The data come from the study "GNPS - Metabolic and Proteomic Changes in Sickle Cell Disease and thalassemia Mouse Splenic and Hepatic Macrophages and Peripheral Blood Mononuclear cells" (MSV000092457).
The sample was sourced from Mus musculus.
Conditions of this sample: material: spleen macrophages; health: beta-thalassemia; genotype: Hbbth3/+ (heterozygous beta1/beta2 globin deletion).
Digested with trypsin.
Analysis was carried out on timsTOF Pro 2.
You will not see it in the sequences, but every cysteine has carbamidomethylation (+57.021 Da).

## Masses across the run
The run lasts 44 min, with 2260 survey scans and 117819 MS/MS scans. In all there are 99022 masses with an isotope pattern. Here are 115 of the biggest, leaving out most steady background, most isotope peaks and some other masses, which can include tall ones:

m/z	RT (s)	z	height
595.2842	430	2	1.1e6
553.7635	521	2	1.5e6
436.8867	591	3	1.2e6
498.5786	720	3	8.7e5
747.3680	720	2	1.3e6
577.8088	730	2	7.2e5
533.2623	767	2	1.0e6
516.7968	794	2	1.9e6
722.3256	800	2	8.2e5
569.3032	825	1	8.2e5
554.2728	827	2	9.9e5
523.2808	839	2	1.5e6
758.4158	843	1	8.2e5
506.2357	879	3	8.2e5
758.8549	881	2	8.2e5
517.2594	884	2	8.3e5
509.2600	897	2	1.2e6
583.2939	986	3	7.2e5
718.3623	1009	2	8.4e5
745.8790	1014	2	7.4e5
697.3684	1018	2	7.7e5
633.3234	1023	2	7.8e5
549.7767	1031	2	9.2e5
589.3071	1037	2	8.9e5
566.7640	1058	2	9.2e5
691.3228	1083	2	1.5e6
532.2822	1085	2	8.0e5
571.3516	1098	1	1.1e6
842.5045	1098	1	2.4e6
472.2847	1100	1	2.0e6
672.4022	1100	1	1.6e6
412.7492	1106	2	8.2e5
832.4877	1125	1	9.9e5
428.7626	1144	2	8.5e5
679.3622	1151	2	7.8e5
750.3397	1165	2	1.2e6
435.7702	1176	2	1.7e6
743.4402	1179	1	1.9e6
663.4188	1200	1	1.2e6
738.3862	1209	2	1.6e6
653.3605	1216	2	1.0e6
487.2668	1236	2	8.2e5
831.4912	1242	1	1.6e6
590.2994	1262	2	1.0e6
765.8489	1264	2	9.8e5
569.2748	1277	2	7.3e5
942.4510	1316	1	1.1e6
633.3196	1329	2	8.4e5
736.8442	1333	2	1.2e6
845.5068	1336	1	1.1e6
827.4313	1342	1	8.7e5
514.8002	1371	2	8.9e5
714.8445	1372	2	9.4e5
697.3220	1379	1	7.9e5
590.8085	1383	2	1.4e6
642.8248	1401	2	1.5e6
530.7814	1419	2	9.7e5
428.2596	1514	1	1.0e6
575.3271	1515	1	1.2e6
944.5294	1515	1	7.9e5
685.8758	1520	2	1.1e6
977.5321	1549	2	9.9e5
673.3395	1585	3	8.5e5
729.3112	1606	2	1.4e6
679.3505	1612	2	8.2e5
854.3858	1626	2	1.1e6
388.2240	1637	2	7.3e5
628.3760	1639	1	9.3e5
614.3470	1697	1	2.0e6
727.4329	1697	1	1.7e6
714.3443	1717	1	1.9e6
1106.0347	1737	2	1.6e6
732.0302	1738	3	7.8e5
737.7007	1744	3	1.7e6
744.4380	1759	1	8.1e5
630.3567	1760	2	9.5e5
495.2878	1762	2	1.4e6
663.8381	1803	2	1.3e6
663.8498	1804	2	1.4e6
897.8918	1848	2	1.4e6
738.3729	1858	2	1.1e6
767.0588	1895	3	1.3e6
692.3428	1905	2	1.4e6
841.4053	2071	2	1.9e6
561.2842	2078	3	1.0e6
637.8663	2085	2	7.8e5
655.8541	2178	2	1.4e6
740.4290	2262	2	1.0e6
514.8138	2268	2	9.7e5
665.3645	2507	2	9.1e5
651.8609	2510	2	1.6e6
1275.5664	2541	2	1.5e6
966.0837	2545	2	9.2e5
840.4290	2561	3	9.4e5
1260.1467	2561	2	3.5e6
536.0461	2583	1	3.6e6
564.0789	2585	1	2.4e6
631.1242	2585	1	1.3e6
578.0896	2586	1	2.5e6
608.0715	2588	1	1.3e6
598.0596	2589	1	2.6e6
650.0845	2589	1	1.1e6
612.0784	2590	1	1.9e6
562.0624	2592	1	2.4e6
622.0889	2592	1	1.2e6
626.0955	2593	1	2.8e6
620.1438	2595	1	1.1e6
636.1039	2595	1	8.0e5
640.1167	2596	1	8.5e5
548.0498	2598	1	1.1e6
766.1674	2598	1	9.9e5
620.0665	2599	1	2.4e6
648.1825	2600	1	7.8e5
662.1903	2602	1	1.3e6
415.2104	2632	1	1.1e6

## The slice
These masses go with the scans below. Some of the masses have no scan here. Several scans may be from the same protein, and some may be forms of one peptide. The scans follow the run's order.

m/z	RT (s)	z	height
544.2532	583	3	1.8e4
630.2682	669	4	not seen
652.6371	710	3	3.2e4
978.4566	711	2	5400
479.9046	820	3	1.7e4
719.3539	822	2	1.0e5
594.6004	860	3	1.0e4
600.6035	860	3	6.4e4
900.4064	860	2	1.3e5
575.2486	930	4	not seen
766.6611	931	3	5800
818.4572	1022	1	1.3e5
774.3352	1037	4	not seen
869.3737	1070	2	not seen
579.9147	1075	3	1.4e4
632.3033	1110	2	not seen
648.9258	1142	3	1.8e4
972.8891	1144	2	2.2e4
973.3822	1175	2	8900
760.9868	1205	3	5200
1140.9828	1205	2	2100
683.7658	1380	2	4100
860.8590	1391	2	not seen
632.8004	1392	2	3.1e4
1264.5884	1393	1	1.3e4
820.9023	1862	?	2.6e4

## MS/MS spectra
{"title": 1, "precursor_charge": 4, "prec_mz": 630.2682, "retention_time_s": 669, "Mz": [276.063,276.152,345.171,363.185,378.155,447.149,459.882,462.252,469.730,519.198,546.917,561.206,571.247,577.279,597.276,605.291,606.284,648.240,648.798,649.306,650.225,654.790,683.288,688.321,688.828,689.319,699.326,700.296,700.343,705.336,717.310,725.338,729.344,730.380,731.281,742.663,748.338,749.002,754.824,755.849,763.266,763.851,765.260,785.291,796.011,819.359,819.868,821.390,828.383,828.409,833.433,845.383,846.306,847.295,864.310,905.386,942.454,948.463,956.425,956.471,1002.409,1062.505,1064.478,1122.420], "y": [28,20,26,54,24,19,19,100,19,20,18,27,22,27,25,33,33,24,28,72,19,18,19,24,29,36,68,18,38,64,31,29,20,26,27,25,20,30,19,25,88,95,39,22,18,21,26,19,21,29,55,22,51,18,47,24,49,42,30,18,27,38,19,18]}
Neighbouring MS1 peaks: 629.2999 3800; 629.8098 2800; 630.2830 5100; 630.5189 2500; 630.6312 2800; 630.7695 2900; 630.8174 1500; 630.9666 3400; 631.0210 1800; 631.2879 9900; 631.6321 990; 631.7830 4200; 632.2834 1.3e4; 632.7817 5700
First choice: DCSREDTQETSFNDKQDVSEK [99%]
Protein: Neutrophilic granule protein (Ngp, O08692)
Assigned peaks:
- b2+, 276.063
- y2+, 276.152
- y3-H2O+, 345.171
- y3+, 363.185
- y4+, 462.252
- b4+, 519.198
- b9++, 561.206
- y5+, 577.279
- y10++, 605.291
- b5+, 648.240
- y11++, 648.798
- y6-NH3+, 688.321
- y12++, 699.326
- y6+, 705.336
- y19+++, 748.338
- b6+, 763.266
- y13++, 763.851
- y14-NH3++, 819.359
- y14-NH3++ iso1, 819.868
- y7+, 833.433
- b7-H2O+, 846.306
- b7-NH3+, 847.295
- b7+, 864.310
- y8+, 948.463
- y9+, 1062.505

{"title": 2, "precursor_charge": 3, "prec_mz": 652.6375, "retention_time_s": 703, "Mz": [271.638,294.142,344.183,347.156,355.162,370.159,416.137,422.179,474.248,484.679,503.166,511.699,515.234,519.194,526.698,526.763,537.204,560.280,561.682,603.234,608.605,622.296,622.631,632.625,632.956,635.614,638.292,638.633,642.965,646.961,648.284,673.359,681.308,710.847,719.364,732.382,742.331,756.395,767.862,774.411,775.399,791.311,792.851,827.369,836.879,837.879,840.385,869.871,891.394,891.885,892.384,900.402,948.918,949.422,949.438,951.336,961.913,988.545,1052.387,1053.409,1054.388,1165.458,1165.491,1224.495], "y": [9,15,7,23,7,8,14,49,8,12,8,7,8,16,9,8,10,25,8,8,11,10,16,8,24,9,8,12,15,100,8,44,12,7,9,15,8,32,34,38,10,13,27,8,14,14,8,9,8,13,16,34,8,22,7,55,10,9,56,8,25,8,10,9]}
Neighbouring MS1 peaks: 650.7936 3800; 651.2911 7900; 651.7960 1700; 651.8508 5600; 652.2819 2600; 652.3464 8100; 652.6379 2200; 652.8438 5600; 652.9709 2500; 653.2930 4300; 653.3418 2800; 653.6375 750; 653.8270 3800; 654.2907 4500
First choice: RQSTSLTLTCDRDCSR [99%]
Protein: Neutrophilic granule protein (Ngp, O08692)
Assigned peaks:
- b5-H2O++, 271.638
- y5++, 347.156
- y3+, 422.179
- y7++, 484.679
- y4-H2O+, 519.194
- y8-NH3++, 526.698
- y4+, 537.204
- b5+, 560.280
- p-NH3+++, 646.961
- b6+, 673.359
- y12++, 742.331
- b7-H2O+, 756.395
- b13++, 767.862
- b7+, 774.411
- y6-NH3+, 791.311
- y13++, 792.851
- y14-H2O++, 827.369
- b15++, 891.394
- y15-NH3++, 891.885
- y15-NH3++ iso1, 892.384
- y15++, 900.402
- y7-NH3+, 951.336
- b9+, 988.545
- y8-NH3+, 1052.387
- y9-NH3+, 1165.458

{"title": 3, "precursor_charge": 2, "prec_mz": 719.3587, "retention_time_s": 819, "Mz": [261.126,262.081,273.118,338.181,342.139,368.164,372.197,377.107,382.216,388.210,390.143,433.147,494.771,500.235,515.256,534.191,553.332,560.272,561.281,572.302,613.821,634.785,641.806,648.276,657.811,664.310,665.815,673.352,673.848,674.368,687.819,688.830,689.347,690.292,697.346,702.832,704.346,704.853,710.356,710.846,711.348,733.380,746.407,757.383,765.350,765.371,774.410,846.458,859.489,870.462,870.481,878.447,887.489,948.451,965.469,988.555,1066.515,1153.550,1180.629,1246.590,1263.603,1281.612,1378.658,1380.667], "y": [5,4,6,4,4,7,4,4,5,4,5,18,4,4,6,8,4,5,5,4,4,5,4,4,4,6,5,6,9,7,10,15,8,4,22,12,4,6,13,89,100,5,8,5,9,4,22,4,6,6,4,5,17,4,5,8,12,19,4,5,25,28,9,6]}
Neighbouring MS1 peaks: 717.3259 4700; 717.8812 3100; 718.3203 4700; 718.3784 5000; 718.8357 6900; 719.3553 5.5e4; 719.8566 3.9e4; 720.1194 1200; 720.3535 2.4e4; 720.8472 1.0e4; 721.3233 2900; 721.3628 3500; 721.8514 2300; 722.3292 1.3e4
Relative to scan 2, the neutral mass is about 518.19 Da lighter. Recurring here: that scan's b5+, b6+, b7+ and b9+.
First choice: RQSTSLTLTCDR [99%]
Protein: Neutrophilic granule protein (Ngp, O08692)
Assigned peaks:
- y2-NH3+, 273.118
- b3+, 372.197
- y3-NH3+, 433.147
- b9++, 494.771
- y4-NH3+, 534.191
- b5+, 560.272
- y5+, 664.310
- b6+, 673.352
- p-H2O++, 710.356
- p-NH3++, 710.846
- p-NH3++ iso1, 711.348
- b7-NH3+, 757.383
- y6+, 765.350
- b7+, 774.410
- b8-NH3+, 870.462
- y7+, 878.447
- b8+, 887.489
- y8-NH3+, 948.451
- y8+, 965.469
- b9+, 988.555
- y9+, 1066.515
- y10+, 1153.550
- b11-NH3+, 1246.590
- b11+, 1263.603
- y11+, 1281.612

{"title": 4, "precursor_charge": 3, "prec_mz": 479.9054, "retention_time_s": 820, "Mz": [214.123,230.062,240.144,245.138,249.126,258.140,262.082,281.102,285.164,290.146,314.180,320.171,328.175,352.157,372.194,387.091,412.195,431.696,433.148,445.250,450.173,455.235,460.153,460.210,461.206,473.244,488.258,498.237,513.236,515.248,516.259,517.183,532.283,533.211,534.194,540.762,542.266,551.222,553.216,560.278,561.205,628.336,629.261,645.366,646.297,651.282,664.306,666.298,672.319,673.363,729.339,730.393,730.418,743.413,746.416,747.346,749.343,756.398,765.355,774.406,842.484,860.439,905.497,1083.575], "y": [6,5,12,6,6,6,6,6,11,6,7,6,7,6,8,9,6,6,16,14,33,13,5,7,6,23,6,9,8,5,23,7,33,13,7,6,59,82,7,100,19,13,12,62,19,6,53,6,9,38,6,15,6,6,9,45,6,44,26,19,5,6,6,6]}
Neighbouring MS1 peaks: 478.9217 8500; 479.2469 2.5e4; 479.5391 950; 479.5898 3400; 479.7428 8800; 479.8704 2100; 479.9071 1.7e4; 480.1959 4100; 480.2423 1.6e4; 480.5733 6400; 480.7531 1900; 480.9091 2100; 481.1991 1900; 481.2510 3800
The same neutral mass as scan 3, in a different charge state and at about the same time. Shared peaks include that scan's b3+, b5+, b6+, b7+, y5+ and y6+.
First choice: RQSTSLTLTCDR [99%]
Protein: Neutrophilic granule protein (Ngp, O08692)
Assigned peaks:
- internal TC, 262.082
- b2+, 285.164
- y2+, 290.146
- b6-H2O++, 328.175
- b3+, 372.194
- y3-NH3+, 433.148
- a4+, 445.250
- y3+, 450.173
- b4-H2O+, 455.235
- b4+, 473.244
- a5+, 532.283
- y4-H2O+, 533.211
- y4-NH3+, 534.194
- b5-H2O+, 542.266
- y4+, 551.222
- b5+, 560.278
- a6+, 645.366
- y5-H2O+, 646.297
- y5+, 664.306
- b6+, 673.363
- a7+, 746.416
- y6-H2O+, 747.346
- b7-H2O+, 756.398
- y6+, 765.355
- b7+, 774.406
- y7-H2O+, 860.439

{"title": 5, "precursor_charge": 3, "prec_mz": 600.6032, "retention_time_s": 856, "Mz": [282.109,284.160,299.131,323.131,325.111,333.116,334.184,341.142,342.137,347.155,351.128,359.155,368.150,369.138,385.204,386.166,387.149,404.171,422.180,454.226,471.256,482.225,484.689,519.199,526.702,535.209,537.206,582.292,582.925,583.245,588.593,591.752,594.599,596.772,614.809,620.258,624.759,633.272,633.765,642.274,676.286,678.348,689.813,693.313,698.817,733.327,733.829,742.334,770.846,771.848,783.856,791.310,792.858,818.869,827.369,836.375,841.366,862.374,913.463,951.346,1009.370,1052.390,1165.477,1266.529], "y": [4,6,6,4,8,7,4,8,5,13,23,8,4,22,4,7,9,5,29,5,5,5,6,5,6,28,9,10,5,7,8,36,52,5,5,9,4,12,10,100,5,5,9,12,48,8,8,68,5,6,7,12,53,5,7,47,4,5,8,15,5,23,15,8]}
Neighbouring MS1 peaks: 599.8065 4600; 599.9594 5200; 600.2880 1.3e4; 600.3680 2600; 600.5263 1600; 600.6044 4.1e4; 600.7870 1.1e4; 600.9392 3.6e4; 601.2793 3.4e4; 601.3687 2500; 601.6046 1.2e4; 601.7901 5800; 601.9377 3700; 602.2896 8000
Relative to scan 2, the neutral mass is about 156.10 Da lighter. Recurring here: that scan's y3+, y4+, y5++, y7++, y12++ and y13++. Moved by the same mass, divided by the ion's charge: that scan's b5+ to 404.171 (b4+ here), b13++ to 689.813 (b12++ here).
First choice: QSTSLTLTCDRDCSR [99%]
Protein: Neutrophilic granule protein (Ngp, O08692)
Assigned peaks:
- b3-H2O+, 299.131
- y5++, 347.155
- b4-H2O+, 386.166
- b4-NH3+, 387.149
- b4+, 404.171
- y3+, 422.180
- y7++, 484.689
- y4-H2O+, 519.199
- y8-NH3++, 526.702
- y8++, 535.209
- y4+, 537.206
- y9-NH3++, 583.245
- y9++, 591.752
- p-H2O+++, 594.599
- y10-H2O++, 633.272
- y10-NH3++, 633.765
- y10++, 642.274
- y5-NH3+, 676.286
- b12++, 689.813
- y5+, 693.313
- y11++, 698.817
- y12-H2O++, 733.327
- y12-NH3++, 733.829
- y12++, 742.334
- y13-H2O++, 783.856
- y6-NH3+, 791.310
- y13++, 792.858
- y14-H2O++, 827.369
- y14++, 836.375
- y7-NH3+, 951.346
- y8-NH3+, 1052.390
- y9-NH3+, 1165.477
- y10-NH3+, 1266.529

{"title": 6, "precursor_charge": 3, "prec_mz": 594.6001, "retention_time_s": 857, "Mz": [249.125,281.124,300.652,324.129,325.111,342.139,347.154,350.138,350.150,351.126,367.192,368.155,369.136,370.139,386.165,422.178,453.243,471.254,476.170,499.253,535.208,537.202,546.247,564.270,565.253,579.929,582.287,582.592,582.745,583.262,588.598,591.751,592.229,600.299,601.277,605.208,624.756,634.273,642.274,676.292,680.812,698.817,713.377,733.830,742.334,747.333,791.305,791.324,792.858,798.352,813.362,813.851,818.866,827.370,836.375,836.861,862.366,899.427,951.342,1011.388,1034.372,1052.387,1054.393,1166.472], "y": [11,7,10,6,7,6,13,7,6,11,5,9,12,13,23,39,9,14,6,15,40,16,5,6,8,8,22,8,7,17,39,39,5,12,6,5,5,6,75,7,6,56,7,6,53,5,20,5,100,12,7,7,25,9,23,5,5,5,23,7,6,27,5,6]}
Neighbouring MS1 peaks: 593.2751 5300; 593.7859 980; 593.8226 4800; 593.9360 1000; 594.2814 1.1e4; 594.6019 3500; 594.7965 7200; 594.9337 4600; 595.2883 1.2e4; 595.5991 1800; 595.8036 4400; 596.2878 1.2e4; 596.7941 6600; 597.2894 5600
Relative to scan 5, the neutral mass is about 18.01 Da lighter. Recurring here: scan 5's y4+, y5++, y8++, y9++, y10++, y11++, y12++ and y13++. Shifted by that mass, divided by the ion's charge: scan 5's b4+ to 386.165, b12++ to 680.812, y14++ to 827.370.
First choice: QS[Dehydrated]TSLTLTCDRDCSR [80%]
Protein: Neutrophilic granule protein (Ngp, O08692), if the peptide is right
Assigned peaks:
- b3-H2O+, 281.124
- y5++, 347.154
- b4-H2O+, 368.155
- b4-NH3+, 369.136
- b4+, 386.165
- y3+, 422.178
- a5+, 471.254
- y7-NH3++, 476.170
- b5+, 499.253
- y8++, 535.208
- y4+, 537.202
- b6-H2O+, 582.287
- y9-H2O++, 582.745
- b6-NH3+, 583.262
- p-H2O+++, 588.598
- y9++, 591.751
- b6+, 600.299
- y10++, 642.274
- y5-NH3+, 676.292
- b12++, 680.812
- y11++, 698.817
- b7+, 713.377
- y12-NH3++, 733.830
- y12++, 742.334
- y6-NH3+, 791.305
- y13++, 792.858
- y14-NH3++, 818.866
- y14++, 827.370
- y7-NH3+, 951.342
- y8-NH3+, 1052.387

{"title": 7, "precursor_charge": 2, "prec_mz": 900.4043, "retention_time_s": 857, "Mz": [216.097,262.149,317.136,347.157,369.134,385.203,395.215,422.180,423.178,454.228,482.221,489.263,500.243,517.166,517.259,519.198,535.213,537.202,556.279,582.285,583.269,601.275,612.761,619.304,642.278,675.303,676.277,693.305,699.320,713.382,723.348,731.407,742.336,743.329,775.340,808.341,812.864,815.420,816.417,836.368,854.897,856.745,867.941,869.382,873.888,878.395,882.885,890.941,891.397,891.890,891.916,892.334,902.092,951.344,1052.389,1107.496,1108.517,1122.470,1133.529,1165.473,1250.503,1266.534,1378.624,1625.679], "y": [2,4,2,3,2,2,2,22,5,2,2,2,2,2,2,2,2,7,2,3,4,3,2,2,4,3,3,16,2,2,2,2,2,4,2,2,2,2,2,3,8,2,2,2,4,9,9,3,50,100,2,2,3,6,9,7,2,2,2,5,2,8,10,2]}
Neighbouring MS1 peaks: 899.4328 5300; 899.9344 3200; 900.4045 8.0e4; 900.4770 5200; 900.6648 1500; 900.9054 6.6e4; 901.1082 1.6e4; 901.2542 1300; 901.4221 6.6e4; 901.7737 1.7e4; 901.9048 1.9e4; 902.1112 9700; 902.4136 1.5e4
The same neutral mass as scan 5, at another charge and at about the same time. Recurring here: scan 5's y3+, y4+, y5+, y8++, y10++, y12++ and y14++.
First choice: QSTSLTLTCDRDCSR [99%]
Protein: Neutrophilic granule protein (Ngp, O08692)
Assigned peaks:
- b2+, 216.097
- y2+, 262.149
- y3+, 422.180
- a5+, 489.263
- b5-NH3+, 500.243
- b5+, 517.259
- y4-H2O+, 519.198
- y8++, 535.213
- y4+, 537.202
- b6-NH3+, 601.275
- y10++, 642.278
- y5-H2O+, 675.303
- y5-NH3+, 676.277
- y5+, 693.305
- b7-H2O+, 713.382
- b7+, 731.407
- y12++, 742.336
- y6+, 808.341
- b8-NH3+, 815.420
- y14++, 836.368
- p-H2O++, 891.397
- p-NH3++, 891.890
- y7-NH3+, 951.344
- y8-NH3+, 1052.389
- b10+, 1107.496
- y9-NH3+, 1165.473
- y10-NH3+, 1266.534
- b12+, 1378.624
- b14+, 1625.679

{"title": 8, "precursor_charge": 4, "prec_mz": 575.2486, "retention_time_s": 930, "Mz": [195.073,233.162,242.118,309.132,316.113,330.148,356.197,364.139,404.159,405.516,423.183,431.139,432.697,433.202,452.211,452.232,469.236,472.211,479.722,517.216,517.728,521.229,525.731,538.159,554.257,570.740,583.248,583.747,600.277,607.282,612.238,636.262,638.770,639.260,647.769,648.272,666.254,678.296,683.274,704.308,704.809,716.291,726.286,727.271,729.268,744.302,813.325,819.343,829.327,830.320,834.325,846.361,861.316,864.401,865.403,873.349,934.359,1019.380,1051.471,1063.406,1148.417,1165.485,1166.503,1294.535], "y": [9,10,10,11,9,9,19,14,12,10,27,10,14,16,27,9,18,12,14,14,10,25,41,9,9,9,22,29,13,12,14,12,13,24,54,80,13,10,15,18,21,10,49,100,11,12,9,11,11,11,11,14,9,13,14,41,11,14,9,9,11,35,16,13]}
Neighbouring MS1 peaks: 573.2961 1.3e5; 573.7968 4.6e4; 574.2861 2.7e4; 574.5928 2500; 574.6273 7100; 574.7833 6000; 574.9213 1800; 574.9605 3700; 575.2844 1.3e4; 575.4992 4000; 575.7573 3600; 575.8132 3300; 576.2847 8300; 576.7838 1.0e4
First choice: QPKDCDFLEDGEERNCTGK [90%]
Protein: Neutrophilic granule protein (Ngp, O08692)
Assigned peaks:
- internal GEE, 316.113
- b6-NH3++, 364.139
- internal KDC, 404.159
- internal EDGE, 431.139
- y7++, 432.697
- b4-NH3+, 452.211
- b4+, 469.236
- internal GEER, 472.211
- y9-NH3++, 517.216
- y9++, 525.731
- internal DCDF, 538.159
- p-H2O++++, 570.740
- y10++, 583.248
- y10++ iso1, 583.747
- b5-NH3+, 612.238
- y11-H2O++, 638.770
- y11-NH3++, 639.260
- y11++, 647.769
- y11++ iso1, 648.272
- y12++, 704.308
- y12++ iso1, 704.809
- b6-H2O+, 726.286
- b6-NH3+, 727.271
- b6+, 744.302
- y7+, 864.401
- y7+ iso1, 865.403
- b7-H2O+, 873.349
- y10+, 1165.485
- y11+, 1294.535

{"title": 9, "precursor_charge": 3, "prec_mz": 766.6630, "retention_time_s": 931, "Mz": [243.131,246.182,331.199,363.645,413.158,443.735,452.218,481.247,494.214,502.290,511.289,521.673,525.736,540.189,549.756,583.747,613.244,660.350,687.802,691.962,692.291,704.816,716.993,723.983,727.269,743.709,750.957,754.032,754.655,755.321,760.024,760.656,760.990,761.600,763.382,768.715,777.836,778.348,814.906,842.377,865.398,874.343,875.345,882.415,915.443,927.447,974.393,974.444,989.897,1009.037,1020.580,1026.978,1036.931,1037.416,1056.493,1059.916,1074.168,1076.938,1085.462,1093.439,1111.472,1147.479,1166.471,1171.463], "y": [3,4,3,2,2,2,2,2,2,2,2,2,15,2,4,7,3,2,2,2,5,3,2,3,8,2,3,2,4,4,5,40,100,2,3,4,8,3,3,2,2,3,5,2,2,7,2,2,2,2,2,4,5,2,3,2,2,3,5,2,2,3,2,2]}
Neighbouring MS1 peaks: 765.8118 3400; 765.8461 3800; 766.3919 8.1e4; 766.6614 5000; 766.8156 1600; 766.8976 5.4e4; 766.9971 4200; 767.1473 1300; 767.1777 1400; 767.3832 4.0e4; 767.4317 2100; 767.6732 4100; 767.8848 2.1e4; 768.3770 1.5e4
First choice: QPKDCDFLEDGEERNCTGK [60%]
Protein: Neutrophilic granule protein (Ngp, O08692), if the peptide is right
Assigned peaks:
- b6-H2O++, 363.645
- b4-NH3+, 452.218
- b8-NH3++, 494.214
- y9++, 525.736
- y18+++, 723.983
- b6-NH3+, 727.269
- p-H2O+++, 760.656
- p-NH3+++, 760.990
- y13++, 777.836
- b7-NH3+, 874.343
- y17++, 1036.931
- y18-NH3++, 1076.938
- y18++, 1085.462
- y10-H2O+, 1147.479

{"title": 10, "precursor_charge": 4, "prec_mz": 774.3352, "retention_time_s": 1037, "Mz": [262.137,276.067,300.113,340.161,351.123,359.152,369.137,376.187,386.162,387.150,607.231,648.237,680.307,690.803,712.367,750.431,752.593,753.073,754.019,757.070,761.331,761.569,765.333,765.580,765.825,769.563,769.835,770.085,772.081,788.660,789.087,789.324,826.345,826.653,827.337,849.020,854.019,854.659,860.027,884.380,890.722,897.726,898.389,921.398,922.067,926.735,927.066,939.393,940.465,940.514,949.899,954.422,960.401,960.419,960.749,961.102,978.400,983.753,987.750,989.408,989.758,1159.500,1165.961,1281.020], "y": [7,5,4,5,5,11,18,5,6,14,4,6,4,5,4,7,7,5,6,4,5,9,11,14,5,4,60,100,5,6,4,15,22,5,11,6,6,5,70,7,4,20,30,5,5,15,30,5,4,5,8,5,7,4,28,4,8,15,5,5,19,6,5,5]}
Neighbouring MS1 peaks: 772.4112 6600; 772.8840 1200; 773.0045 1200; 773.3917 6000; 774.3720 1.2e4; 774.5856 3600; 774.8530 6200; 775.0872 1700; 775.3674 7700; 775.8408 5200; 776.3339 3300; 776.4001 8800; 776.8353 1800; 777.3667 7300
First choice: QSTSLTLTCDRDCSREDTQETSFNDK [90%]
Protein: Neutrophilic granule protein (Ngp, O08692)
Assigned peaks:
- y2+, 262.137
- internal CD, 276.067
- b3-NH3+, 300.113
- y3-NH3+, 359.152
- y3+, 376.187
- b4-H2O+, 386.162
- b4-NH3+, 387.150
- b13-NH3++, 761.331
- b13++, 769.835
- p-NH3++++, 770.085
- y19+++, 788.660
- y20+++, 826.345
- y21+++, 860.027
- y22+++, 897.726
- y23+++, 926.735
- y23+++ iso1, 927.066
- y24+++, 960.419
- y21-NH3++, 1281.020

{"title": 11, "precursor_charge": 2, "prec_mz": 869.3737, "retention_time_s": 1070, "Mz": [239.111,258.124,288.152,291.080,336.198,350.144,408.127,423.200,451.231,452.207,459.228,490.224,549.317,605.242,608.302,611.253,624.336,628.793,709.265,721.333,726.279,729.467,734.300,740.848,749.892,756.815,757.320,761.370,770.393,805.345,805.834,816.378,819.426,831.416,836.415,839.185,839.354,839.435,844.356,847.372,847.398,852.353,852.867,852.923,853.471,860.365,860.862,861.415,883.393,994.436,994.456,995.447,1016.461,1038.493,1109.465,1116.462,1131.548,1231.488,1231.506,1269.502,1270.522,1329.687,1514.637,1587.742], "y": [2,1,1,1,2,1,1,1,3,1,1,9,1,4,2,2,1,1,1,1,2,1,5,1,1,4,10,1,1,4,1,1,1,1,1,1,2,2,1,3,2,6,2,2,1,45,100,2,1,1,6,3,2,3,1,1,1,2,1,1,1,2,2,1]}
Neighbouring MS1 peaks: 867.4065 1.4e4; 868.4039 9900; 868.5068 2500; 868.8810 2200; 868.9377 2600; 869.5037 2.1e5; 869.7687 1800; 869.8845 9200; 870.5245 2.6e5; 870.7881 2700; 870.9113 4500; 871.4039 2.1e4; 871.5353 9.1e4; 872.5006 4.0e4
First choice: QPKDCDFLEDGEER [99%]
Protein: Neutrophilic granule protein (Ngp, O08692)
Assigned peaks:
- b3-H2O+, 336.198
- b4-H2O+, 451.231
- b4-NH3+, 452.207
- y4+, 490.224
- y5+, 605.242
- b5-H2O+, 611.253
- b6-H2O+, 726.279
- y6+, 734.300
- y12++, 756.815
- y13++, 805.345
- y7+, 847.372
- p-H2O++, 860.365
- p-NH3++, 860.862
- y8+, 994.456
- y9+, 1109.465
- b9-NH3+, 1116.462
- b10-NH3+, 1231.488
- y10+, 1269.502

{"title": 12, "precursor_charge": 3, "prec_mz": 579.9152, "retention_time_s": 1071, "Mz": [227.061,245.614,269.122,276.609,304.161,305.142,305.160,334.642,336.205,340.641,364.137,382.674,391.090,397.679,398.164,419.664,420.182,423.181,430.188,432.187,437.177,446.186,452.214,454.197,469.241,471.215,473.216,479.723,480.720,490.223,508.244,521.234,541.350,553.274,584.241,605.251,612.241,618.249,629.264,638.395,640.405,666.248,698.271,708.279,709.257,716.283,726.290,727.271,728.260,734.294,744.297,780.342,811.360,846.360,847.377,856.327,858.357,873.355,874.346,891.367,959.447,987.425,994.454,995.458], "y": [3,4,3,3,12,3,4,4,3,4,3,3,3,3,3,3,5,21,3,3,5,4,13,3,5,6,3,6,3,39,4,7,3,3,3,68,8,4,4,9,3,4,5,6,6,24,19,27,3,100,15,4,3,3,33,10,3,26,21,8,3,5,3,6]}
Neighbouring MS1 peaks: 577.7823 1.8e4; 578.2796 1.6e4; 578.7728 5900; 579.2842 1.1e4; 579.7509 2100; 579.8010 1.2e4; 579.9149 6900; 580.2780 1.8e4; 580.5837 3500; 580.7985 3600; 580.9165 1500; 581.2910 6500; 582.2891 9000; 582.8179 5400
The same neutral mass as scan 11, in a different charge state and at about the same time. The peaks in common include scan 11's y4+, y5+, y6+, y7+ and y8+.
First choice: QPKDCDFLEDGEER [99%]
Protein: Neutrophilic granule protein (Ngp, O08692)
Assigned peaks:
- y4++, 245.614
- y2+, 304.161
- b3-H2O+, 336.205
- b6-NH3++, 364.137
- internal DCD, 391.090
- b7-H2O++, 437.177
- b7++, 446.186
- b4-NH3+, 452.214
- b4+, 469.241
- y4+, 490.223
- y5+, 605.251
- b5-NH3+, 612.241
- b5+, 629.264
- y6-H2O+, 716.283
- b6-H2O+, 726.290
- b6-NH3+, 727.271
- y6+, 734.294
- b6+, 744.297
- y7+, 847.377
- b7-H2O+, 873.355
- b7-NH3+, 874.346
- b7+, 891.367
- b8-NH3+, 987.425
- y8+, 994.454

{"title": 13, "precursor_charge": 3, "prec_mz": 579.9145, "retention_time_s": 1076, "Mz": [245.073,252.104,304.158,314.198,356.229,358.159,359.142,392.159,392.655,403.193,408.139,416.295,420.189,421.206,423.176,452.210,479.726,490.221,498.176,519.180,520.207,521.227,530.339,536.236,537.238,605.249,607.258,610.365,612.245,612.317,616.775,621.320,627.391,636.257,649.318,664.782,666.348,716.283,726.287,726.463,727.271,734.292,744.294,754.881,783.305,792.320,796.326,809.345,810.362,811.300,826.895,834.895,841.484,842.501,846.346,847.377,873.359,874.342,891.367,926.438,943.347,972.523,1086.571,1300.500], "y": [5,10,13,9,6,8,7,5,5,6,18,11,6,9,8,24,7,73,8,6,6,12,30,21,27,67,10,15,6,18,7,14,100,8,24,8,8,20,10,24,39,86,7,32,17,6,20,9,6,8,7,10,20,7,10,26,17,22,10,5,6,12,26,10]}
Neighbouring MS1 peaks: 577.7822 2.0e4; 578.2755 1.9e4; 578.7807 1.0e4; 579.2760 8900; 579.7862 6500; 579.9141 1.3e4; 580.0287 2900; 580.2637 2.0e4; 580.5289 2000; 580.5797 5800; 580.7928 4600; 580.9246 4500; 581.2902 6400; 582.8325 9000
The same precursor as scan 12 and at about the same time. Recurring here: that scan's b6+, b7+, y2+, y4+, y5+, y6+ and y7+.
First choice: QPKDCDFLEDGEER [90%]
Protein: Neutrophilic granule protein (Ngp, O08692)
Assigned peaks:
- internal ED, 245.073
- y2+, 304.158
- internal LED, 358.159
- y6-NH3++, 359.142
- b4-NH3+, 452.210
- y4+, 490.221
- internal KDCD, 519.180
- y5+, 605.249
- b5-NH3+, 612.245
- y6-H2O+, 716.283
- b6-H2O+, 726.287
- b6-NH3+, 727.271
- y6+, 734.292
- b6+, 744.294
- y13-H2O++, 796.326
- y7+, 847.377
- b7-H2O+, 873.359
- b7-NH3+, 874.342
- b7+, 891.367

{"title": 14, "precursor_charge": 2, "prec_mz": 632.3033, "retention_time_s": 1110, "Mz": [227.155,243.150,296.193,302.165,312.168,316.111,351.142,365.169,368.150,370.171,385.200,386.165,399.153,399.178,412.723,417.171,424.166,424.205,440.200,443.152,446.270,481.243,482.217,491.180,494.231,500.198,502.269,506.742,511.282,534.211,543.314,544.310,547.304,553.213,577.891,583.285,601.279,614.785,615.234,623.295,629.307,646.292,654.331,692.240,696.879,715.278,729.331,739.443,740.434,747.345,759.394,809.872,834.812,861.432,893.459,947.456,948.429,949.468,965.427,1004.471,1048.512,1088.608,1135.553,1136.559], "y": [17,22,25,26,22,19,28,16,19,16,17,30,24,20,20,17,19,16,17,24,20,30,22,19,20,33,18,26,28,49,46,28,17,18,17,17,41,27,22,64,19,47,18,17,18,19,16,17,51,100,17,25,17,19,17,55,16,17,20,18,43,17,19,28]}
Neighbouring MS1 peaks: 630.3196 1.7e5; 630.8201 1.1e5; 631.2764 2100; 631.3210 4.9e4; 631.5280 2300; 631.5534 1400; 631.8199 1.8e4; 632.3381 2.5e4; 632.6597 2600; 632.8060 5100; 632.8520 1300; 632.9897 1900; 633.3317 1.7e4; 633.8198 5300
First choice: QSTSLTLT[Dehydrated]CDR [45%]; QSTSLTLTCD[Dehydrated]R [40%]
These differ only in where the modification sits.
Protein: Neutrophilic granule protein (Ngp, O08692)
Assigned peaks (first sequence):
- y6-H2O++, 365.169
- b4-H2O+, 386.165
- b6-NH3+, 601.279
- p-H2O++, 623.295
- y5+, 646.292
- y6-H2O+, 729.331
- y6+, 747.345
- y8+, 947.456
- y9+, 1048.512
- y10+, 1135.553

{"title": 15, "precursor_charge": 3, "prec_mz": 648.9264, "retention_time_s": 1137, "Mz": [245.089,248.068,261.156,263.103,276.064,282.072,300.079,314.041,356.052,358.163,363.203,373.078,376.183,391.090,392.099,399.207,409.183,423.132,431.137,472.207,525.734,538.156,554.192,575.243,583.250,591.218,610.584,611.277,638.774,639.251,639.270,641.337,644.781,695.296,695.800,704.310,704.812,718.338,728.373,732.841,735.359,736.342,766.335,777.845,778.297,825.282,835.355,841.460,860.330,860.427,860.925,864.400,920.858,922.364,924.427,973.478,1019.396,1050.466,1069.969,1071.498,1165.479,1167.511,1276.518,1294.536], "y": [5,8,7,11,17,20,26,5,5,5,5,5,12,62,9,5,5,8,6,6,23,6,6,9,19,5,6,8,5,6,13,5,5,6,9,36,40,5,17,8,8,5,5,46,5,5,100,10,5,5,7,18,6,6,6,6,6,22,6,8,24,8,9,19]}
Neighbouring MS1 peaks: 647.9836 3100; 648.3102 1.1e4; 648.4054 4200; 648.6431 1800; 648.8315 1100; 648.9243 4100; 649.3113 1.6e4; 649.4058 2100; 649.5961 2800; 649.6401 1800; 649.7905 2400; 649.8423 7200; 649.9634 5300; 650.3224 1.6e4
Against scan 8, the neutral mass is about 353.21 Da lighter. The peaks in common include scan 8's y7+, y9++, y10+, y10++, y11+ and y12++. Shifted by that mass: scan 8's b6+ to 391.090 (b3+ here).
First choice: DCDFLEDGEERNCTGK [99%]
Protein: Neutrophilic granule protein (Ngp, O08692)
Assigned peaks:
- a2+, 248.068
- internal DF, 263.103
- b2+, 276.064
- internal LED, 358.163
- b3-H2O+, 373.078
- internal DFL, 376.183
- b3+, 391.090
- internal CDF, 423.132
- internal EDGE, 431.137
- y9++, 525.734
- b4+, 538.156
- y10++, 583.250
- y15+++, 610.584
- y11-H2O++, 638.774
- y11-NH3++, 639.251
- y12-H2O++, 695.296
- y12-NH3++, 695.800
- y12++, 704.310
- y12++ iso1, 704.812
- y6-NH3+, 718.338
- y6+, 735.359
- y13++, 777.845
- y14++, 835.355
- y7+, 864.400
- y9+, 1050.466
- y10+, 1165.479
- y11-H2O+, 1276.518
- y11+, 1294.536

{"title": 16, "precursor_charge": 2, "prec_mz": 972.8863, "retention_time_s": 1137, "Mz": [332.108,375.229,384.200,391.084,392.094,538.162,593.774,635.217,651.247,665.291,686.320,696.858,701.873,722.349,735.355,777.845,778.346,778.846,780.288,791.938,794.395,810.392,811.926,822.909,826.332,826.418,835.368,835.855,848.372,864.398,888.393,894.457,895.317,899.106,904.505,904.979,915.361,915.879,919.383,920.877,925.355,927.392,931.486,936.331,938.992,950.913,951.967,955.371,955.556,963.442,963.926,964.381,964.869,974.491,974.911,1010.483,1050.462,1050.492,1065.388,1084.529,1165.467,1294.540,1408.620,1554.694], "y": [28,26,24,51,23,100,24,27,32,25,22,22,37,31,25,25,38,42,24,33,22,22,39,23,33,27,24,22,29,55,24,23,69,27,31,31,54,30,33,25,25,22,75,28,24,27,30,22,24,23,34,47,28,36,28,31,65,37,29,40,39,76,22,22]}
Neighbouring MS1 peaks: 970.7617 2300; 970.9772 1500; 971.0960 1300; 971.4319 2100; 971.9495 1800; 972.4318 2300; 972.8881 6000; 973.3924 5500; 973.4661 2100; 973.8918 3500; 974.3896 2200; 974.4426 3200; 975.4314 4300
Same neutral mass as scan 15, at another charge and at about the same time. Shared peaks include that scan's b3+, b4+, y6+, y7+, y9+, y11+, y13++ and y14++.
First choice: DCDFLEDGEERNCTGK [99%]
Protein: Neutrophilic granule protein (Ngp, O08692)
Assigned peaks:
- b3+, 391.084
- b4+, 538.162
- b5+, 651.247
- y6+, 735.355
- y13++, 777.845
- y13++ iso1, 778.346
- y13++ iso2, 778.846
- b6+, 780.288
- y14++, 835.368
- y7+, 864.398
- b7+, 895.317
- y15++, 915.361
- p-NH3++, 964.381
- y9+, 1050.462
- y11+, 1294.540
- y13+, 1554.694

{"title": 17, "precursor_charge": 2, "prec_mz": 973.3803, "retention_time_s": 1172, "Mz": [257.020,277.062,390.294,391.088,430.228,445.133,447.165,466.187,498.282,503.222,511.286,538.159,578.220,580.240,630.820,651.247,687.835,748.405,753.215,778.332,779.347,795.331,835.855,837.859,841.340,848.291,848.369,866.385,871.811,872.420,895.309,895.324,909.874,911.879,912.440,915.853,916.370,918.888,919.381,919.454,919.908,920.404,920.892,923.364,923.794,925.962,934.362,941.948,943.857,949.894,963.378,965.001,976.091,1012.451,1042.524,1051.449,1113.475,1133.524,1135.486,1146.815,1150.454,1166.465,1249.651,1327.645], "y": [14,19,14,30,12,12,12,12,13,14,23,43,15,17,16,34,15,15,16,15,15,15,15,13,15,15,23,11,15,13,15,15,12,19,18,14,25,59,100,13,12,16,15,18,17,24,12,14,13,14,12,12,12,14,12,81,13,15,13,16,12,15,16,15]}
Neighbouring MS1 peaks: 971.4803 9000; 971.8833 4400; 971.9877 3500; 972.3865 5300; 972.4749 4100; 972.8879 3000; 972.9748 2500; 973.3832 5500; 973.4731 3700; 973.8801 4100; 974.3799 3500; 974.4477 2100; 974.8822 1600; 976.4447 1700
Compared with scan 16, the neutral mass is about 0.99 Da heavier. Recurring here: scan 16's b3+, b4+, b5+ and b7+. Moved by the same mass, divided by the ion's charge: scan 16's y9+ to 1051.449, y13++ to 778.332, y14++ to 835.855, y15++ to 915.853.
First choice: DCDFLEDGEERN[Deamidated]CTGK [85%]
Protein: Neutrophilic granule protein (Ngp, O08692)
Assigned peaks:
- b3+, 391.088
- b4+, 538.159
- y5+, 580.240
- b5+, 651.247
- y13++, 778.332
- y14++, 835.855
- y7-NH3+, 848.369
- b14++, 871.811
- b7+, 895.309
- y15++, 915.853
- y9+, 1051.449
- y10+, 1166.465

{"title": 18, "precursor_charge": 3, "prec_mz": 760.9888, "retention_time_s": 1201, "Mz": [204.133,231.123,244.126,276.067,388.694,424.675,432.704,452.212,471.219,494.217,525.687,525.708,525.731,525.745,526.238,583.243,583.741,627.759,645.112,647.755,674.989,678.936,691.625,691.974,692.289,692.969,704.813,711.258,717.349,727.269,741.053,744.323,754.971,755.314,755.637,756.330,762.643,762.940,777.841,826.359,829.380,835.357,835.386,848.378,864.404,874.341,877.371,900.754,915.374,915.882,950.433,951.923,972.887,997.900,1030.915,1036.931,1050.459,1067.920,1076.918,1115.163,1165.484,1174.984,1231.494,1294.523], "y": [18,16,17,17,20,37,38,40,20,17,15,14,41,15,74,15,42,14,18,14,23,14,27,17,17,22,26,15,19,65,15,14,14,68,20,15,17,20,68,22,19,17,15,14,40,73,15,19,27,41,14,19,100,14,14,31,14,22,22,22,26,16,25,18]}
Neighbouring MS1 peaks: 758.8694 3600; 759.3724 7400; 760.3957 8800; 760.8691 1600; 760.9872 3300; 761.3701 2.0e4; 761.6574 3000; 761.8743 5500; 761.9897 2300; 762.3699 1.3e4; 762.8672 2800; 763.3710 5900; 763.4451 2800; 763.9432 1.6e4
Against scan 8, this peptide measures about 17.02 Da lighter. Shared peaks include that scan's y7+, y7++, y9++, y10+, y10++ and y11+. Moved by the same mass: scan 8's b4+ to 452.212, b6+ to 727.269.
First choice: [Gln->pyro-Glu]-QPKDCDFLEDGEERNCTGK [99%]
Protein: Neutrophilic granule protein (Ngp, O08692)
Assigned peaks:
- y2+, 204.133
- internal KD, 244.126
- y7++, 432.704
- b4+, 452.212
- b8++, 494.217
- y9++, 525.731
- y10++, 583.243
- y17+++, 691.625
- y6-H2O+, 717.349
- b6+, 727.269
- p-H2O+++, 754.971
- p-NH3+++, 755.314
- y13++, 777.841
- y14-H2O++, 826.359
- y14++, 835.357
- y7+, 864.404
- b7+, 874.341
- y15++, 915.374
- y15++ iso1, 915.882
- y16++, 972.887
- b17-NH3++, 1030.915
- y17++, 1036.931
- y9+, 1050.459
- b18++, 1067.920
- y10+, 1165.484
- b10+, 1231.494
- y11+, 1294.523

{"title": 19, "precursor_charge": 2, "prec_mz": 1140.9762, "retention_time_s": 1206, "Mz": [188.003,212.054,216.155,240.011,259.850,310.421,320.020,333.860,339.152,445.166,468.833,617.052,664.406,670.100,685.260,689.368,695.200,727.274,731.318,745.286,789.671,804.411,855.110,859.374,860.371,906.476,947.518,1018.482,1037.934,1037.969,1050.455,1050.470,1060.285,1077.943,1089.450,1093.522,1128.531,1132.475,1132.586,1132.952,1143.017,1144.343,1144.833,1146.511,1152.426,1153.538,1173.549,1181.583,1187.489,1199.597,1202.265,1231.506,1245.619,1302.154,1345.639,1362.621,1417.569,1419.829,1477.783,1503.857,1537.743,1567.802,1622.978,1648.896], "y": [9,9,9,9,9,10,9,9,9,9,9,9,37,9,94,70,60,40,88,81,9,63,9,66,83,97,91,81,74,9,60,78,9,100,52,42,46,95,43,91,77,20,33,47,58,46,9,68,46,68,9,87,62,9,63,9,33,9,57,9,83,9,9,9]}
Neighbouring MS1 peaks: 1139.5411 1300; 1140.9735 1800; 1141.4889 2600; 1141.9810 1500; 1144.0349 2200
First choice: Q[Ammonia-loss]PKDCDFLEDGEERNCTGK [35%]
Protein: Neutrophilic granule protein (Ngp, O08692), if the peptide is right
Assigned peaks:
- b6+, 727.274
- y9+, 1050.470
- p-NH3++, 1132.475
- b10+, 1231.506
- b12+, 1417.569

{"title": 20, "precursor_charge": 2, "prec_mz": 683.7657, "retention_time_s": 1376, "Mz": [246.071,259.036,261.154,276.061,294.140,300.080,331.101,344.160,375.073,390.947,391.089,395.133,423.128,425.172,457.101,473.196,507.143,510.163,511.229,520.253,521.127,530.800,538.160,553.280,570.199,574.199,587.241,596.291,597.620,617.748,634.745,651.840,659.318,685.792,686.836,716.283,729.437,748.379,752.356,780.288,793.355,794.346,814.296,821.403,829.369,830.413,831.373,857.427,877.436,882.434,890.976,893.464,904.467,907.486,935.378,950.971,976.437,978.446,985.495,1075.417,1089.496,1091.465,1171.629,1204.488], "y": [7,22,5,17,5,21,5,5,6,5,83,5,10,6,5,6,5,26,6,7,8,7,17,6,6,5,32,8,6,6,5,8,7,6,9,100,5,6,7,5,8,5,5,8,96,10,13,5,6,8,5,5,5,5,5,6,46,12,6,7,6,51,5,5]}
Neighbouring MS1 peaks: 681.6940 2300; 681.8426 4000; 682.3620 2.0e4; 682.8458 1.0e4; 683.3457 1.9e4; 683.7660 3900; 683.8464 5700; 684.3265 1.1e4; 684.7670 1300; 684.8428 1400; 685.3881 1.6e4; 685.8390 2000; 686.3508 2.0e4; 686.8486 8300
Relative to scan 15, the neutral mass is about 578.24 Da lighter. Shared peaks include scan 15's b3+ and b4+. Shifted by that mass: that scan's y10+ to 587.241 (y5+ here), y11+ to 716.283 (y6+ here).
First choice: DCDFLED[Dehydrated]GEER [60%]; DCDFLEDGE[Dehydrated]ER [15%]; DCDFLEDGEE[Dehydrated]R [15%]
These differ only in where the modification sits.
Protein: Neutrophilic granule protein (Ngp, O08692)
Assigned peaks (first sequence):
- b3+, 391.089
- y4-NH3+, 473.196
- a4+, 510.163
- b4+, 538.160
- y5+, 587.241
- y6+, 716.283
- b6+, 780.288
- y7+, 829.369
- y8+, 976.437
- y9+, 1091.465

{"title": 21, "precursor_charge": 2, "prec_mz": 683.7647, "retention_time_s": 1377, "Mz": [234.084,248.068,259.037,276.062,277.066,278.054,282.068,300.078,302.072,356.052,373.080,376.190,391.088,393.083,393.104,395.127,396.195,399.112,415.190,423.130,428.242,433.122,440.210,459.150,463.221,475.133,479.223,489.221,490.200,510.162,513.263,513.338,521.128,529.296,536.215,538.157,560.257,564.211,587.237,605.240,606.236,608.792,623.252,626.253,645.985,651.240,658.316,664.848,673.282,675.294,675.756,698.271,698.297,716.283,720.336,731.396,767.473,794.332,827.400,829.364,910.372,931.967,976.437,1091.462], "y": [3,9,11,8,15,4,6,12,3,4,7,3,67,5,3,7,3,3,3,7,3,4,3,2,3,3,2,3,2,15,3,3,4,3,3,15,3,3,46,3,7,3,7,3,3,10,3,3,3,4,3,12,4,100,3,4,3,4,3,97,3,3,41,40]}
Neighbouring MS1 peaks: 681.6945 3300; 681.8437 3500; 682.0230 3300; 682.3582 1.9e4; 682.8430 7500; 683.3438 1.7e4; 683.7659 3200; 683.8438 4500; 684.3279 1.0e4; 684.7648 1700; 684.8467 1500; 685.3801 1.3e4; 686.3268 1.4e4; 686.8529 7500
First choice: DCDFLEDGE[Dehydrated]ER [35%]; DCDFLEDGEE[Dehydrated]R [35%]; DCDFLED[Dehydrated]GEER [15%]
These differ only in where the modification sits.
Protein: Neutrophilic granule protein (Ngp, O08692)
Assigned peaks (first sequence):
- a2+, 248.068
- b2+, 276.062
- b3-H2O+, 373.080
- b3+, 391.088
- y3+, 415.190
- internal CDF, 423.130
- a4+, 510.162
- internal CDFL, 536.215
- b4+, 538.157
- y5+, 587.237
- y10++, 626.253
- b5+, 651.240
- y6-H2O+, 698.271
- y6+, 716.283
- y7+, 829.364
- y8+, 976.437
- y9+, 1091.462

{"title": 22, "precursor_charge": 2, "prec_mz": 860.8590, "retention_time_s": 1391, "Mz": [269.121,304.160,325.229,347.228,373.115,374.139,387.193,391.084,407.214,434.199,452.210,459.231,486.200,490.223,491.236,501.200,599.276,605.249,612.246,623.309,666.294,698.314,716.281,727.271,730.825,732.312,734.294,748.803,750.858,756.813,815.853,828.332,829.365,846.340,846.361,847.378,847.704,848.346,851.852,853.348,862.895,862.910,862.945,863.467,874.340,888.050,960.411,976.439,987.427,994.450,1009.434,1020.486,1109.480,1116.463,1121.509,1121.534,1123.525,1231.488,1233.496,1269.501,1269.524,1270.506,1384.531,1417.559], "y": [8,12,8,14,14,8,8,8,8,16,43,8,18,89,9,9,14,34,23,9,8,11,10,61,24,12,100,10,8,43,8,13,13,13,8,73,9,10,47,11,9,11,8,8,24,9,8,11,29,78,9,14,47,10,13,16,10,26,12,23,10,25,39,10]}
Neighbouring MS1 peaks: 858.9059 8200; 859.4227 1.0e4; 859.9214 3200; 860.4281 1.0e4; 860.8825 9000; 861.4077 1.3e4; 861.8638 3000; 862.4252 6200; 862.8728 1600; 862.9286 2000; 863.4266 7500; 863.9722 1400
Against scan 13, the neutral mass is about 17.02 Da lighter. Shared peaks include that scan's y2+, y4+, y5+, y6+ and y7+. Shifted by that mass: scan 13's b6+ to 727.271, b7+ to 874.340.
First choice: [Gln->pyro-Glu]-QPKDCDFLEDGEER [99%]
Protein: Neutrophilic granule protein (Ngp, O08692)
Assigned peaks:
- y2+, 304.160
- b4-H2O+, 434.199
- b4+, 452.210
- y4+, 490.223
- y5+, 605.249
- b5+, 612.246
- y6-H2O+, 716.281
- b6+, 727.271
- y6+, 734.294
- y12++, 756.813
- y7-H2O+, 829.365
- a7+, 846.340
- y7+, 847.378
- p-H2O++, 851.852
- b7+, 874.340
- y8-H2O+, 976.439
- b8+, 987.427
- y8+, 994.450
- y9+, 1109.480
- b9+, 1116.463
- b10+, 1231.488
- y10+, 1269.501
- b11-H2O+, 1270.506
- y11+, 1384.531
- b12+, 1417.559

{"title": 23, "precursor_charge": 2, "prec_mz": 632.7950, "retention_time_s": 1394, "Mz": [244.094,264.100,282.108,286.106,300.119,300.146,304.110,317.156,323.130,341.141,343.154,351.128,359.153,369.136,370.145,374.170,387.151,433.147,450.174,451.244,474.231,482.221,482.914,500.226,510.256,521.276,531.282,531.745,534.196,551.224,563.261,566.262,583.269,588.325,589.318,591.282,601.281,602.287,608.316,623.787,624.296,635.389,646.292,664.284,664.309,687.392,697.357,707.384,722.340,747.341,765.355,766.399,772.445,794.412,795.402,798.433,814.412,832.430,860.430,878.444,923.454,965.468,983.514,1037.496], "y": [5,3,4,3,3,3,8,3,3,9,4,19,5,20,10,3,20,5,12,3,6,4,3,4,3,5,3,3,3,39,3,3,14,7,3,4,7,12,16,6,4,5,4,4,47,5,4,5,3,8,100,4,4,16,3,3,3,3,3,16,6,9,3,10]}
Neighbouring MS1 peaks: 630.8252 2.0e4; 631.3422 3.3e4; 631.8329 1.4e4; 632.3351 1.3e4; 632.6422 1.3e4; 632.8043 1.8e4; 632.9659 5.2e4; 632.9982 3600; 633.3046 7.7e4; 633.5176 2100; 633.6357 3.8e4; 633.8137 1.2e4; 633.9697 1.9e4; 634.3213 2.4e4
Compared with scan 4, this peptide measures about 173.12 Da lighter. Recurring here: scan 4's y3+, y4+, y5+ and y6+. Shifted by that mass: that scan's b4+ to 300.119 (b3+ here), b5+ to 387.151 (b4+ here), b7+ to 601.281 (b6+ here).
First choice: [Gln->pyro-Glu]-QSTSLTLTCDR [99%]
Protein: Neutrophilic granule protein (Ngp, O08692)
Assigned peaks:
- b3-H2O+, 282.108
- b3+, 300.119
- b4-H2O+, 369.136
- y6-H2O++, 374.170
- b4+, 387.151
- y3-NH3+, 433.147
- y3+, 450.174
- y8-H2O++, 474.231
- b5-H2O+, 482.221
- y4-NH3+, 534.196
- y4+, 551.224
- b6-H2O+, 583.269
- b6+, 601.281
- p-H2O++, 623.787
- y5-H2O+, 646.292
- y5+, 664.309
- y6-H2O+, 747.341
- y6+, 765.355
- y7-H2O+, 860.430
- y7+, 878.444
- y8+, 965.468
Another precursor seems to contribute: DLNESVSAFQR, charge 2, m/z 633.31; its peaks: y5+ 608.316, y6+ 707.384, y7+ 794.412, y8+ 923.454, y9+ 1037.496

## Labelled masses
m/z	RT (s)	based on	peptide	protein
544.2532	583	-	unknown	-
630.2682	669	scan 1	DCSREDTQETSFNDKQDVSEK	Ngp
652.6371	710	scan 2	RQSTSLTLTCDRDCSR	Ngp
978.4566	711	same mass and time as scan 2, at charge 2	RQSTSLTLTCDRDCSR	Ngp
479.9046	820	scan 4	RQSTSLTLTCDR	Ngp
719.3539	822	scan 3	RQSTSLTLTCDR	Ngp
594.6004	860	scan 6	QS[Dehydrated]TSLTLTCDRDCSR (uncertain)	Ngp, if the peptide is right
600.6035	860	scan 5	QSTSLTLTCDRDCSR	Ngp
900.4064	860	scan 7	QSTSLTLTCDRDCSR	Ngp
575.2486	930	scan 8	QPKDCDFLEDGEERNCTGK	Ngp
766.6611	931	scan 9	QPKDCDFLEDGEERNCTGK (uncertain)	Ngp, if the peptide is right
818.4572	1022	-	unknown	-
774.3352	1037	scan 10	QSTSLTLTCDRDCSREDTQETSFNDK	Ngp
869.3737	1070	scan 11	QPKDCDFLEDGEER	Ngp
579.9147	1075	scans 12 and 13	QPKDCDFLEDGEER	Ngp
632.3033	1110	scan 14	QSTSLTLT[Dehydrated]CDR (site uncertain)	Ngp
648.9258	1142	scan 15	DCDFLEDGEERNCTGK	Ngp
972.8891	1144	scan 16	DCDFLEDGEERNCTGK	Ngp
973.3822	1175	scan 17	DCDFLEDGEERN[Deamidated]CTGK	Ngp
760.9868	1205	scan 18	[Gln->pyro-Glu]-QPKDCDFLEDGEERNCTGK	Ngp
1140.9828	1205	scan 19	Q[Ammonia-loss]PKDCDFLEDGEERNCTGK (only a guess)	Ngp, if the peptide is right
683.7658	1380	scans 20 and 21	DCDFLED[Dehydrated]GEER (site uncertain)	Ngp
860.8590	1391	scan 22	[Gln->pyro-Glu]-QPKDCDFLEDGEER	Ngp
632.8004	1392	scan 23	[Gln->pyro-Glu]-QSTSLTLTCDR	Ngp
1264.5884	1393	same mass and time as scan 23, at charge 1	[Gln->pyro-Glu]-QSTSLTLTCDR	Ngp
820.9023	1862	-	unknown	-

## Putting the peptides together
- Scans 1, 2, 3, 4, 5, 7, 8, 10, 11, 12, 13, 14, 15, 16, 17, 18, 20, 21, 22 and 23: 10 peptides of Neutrophilic granule protein (Ngp, O08692). These scans cover residues 83-101 and 106-138 of its 167 residues. Scans 6, 9 and 19 may belong here too.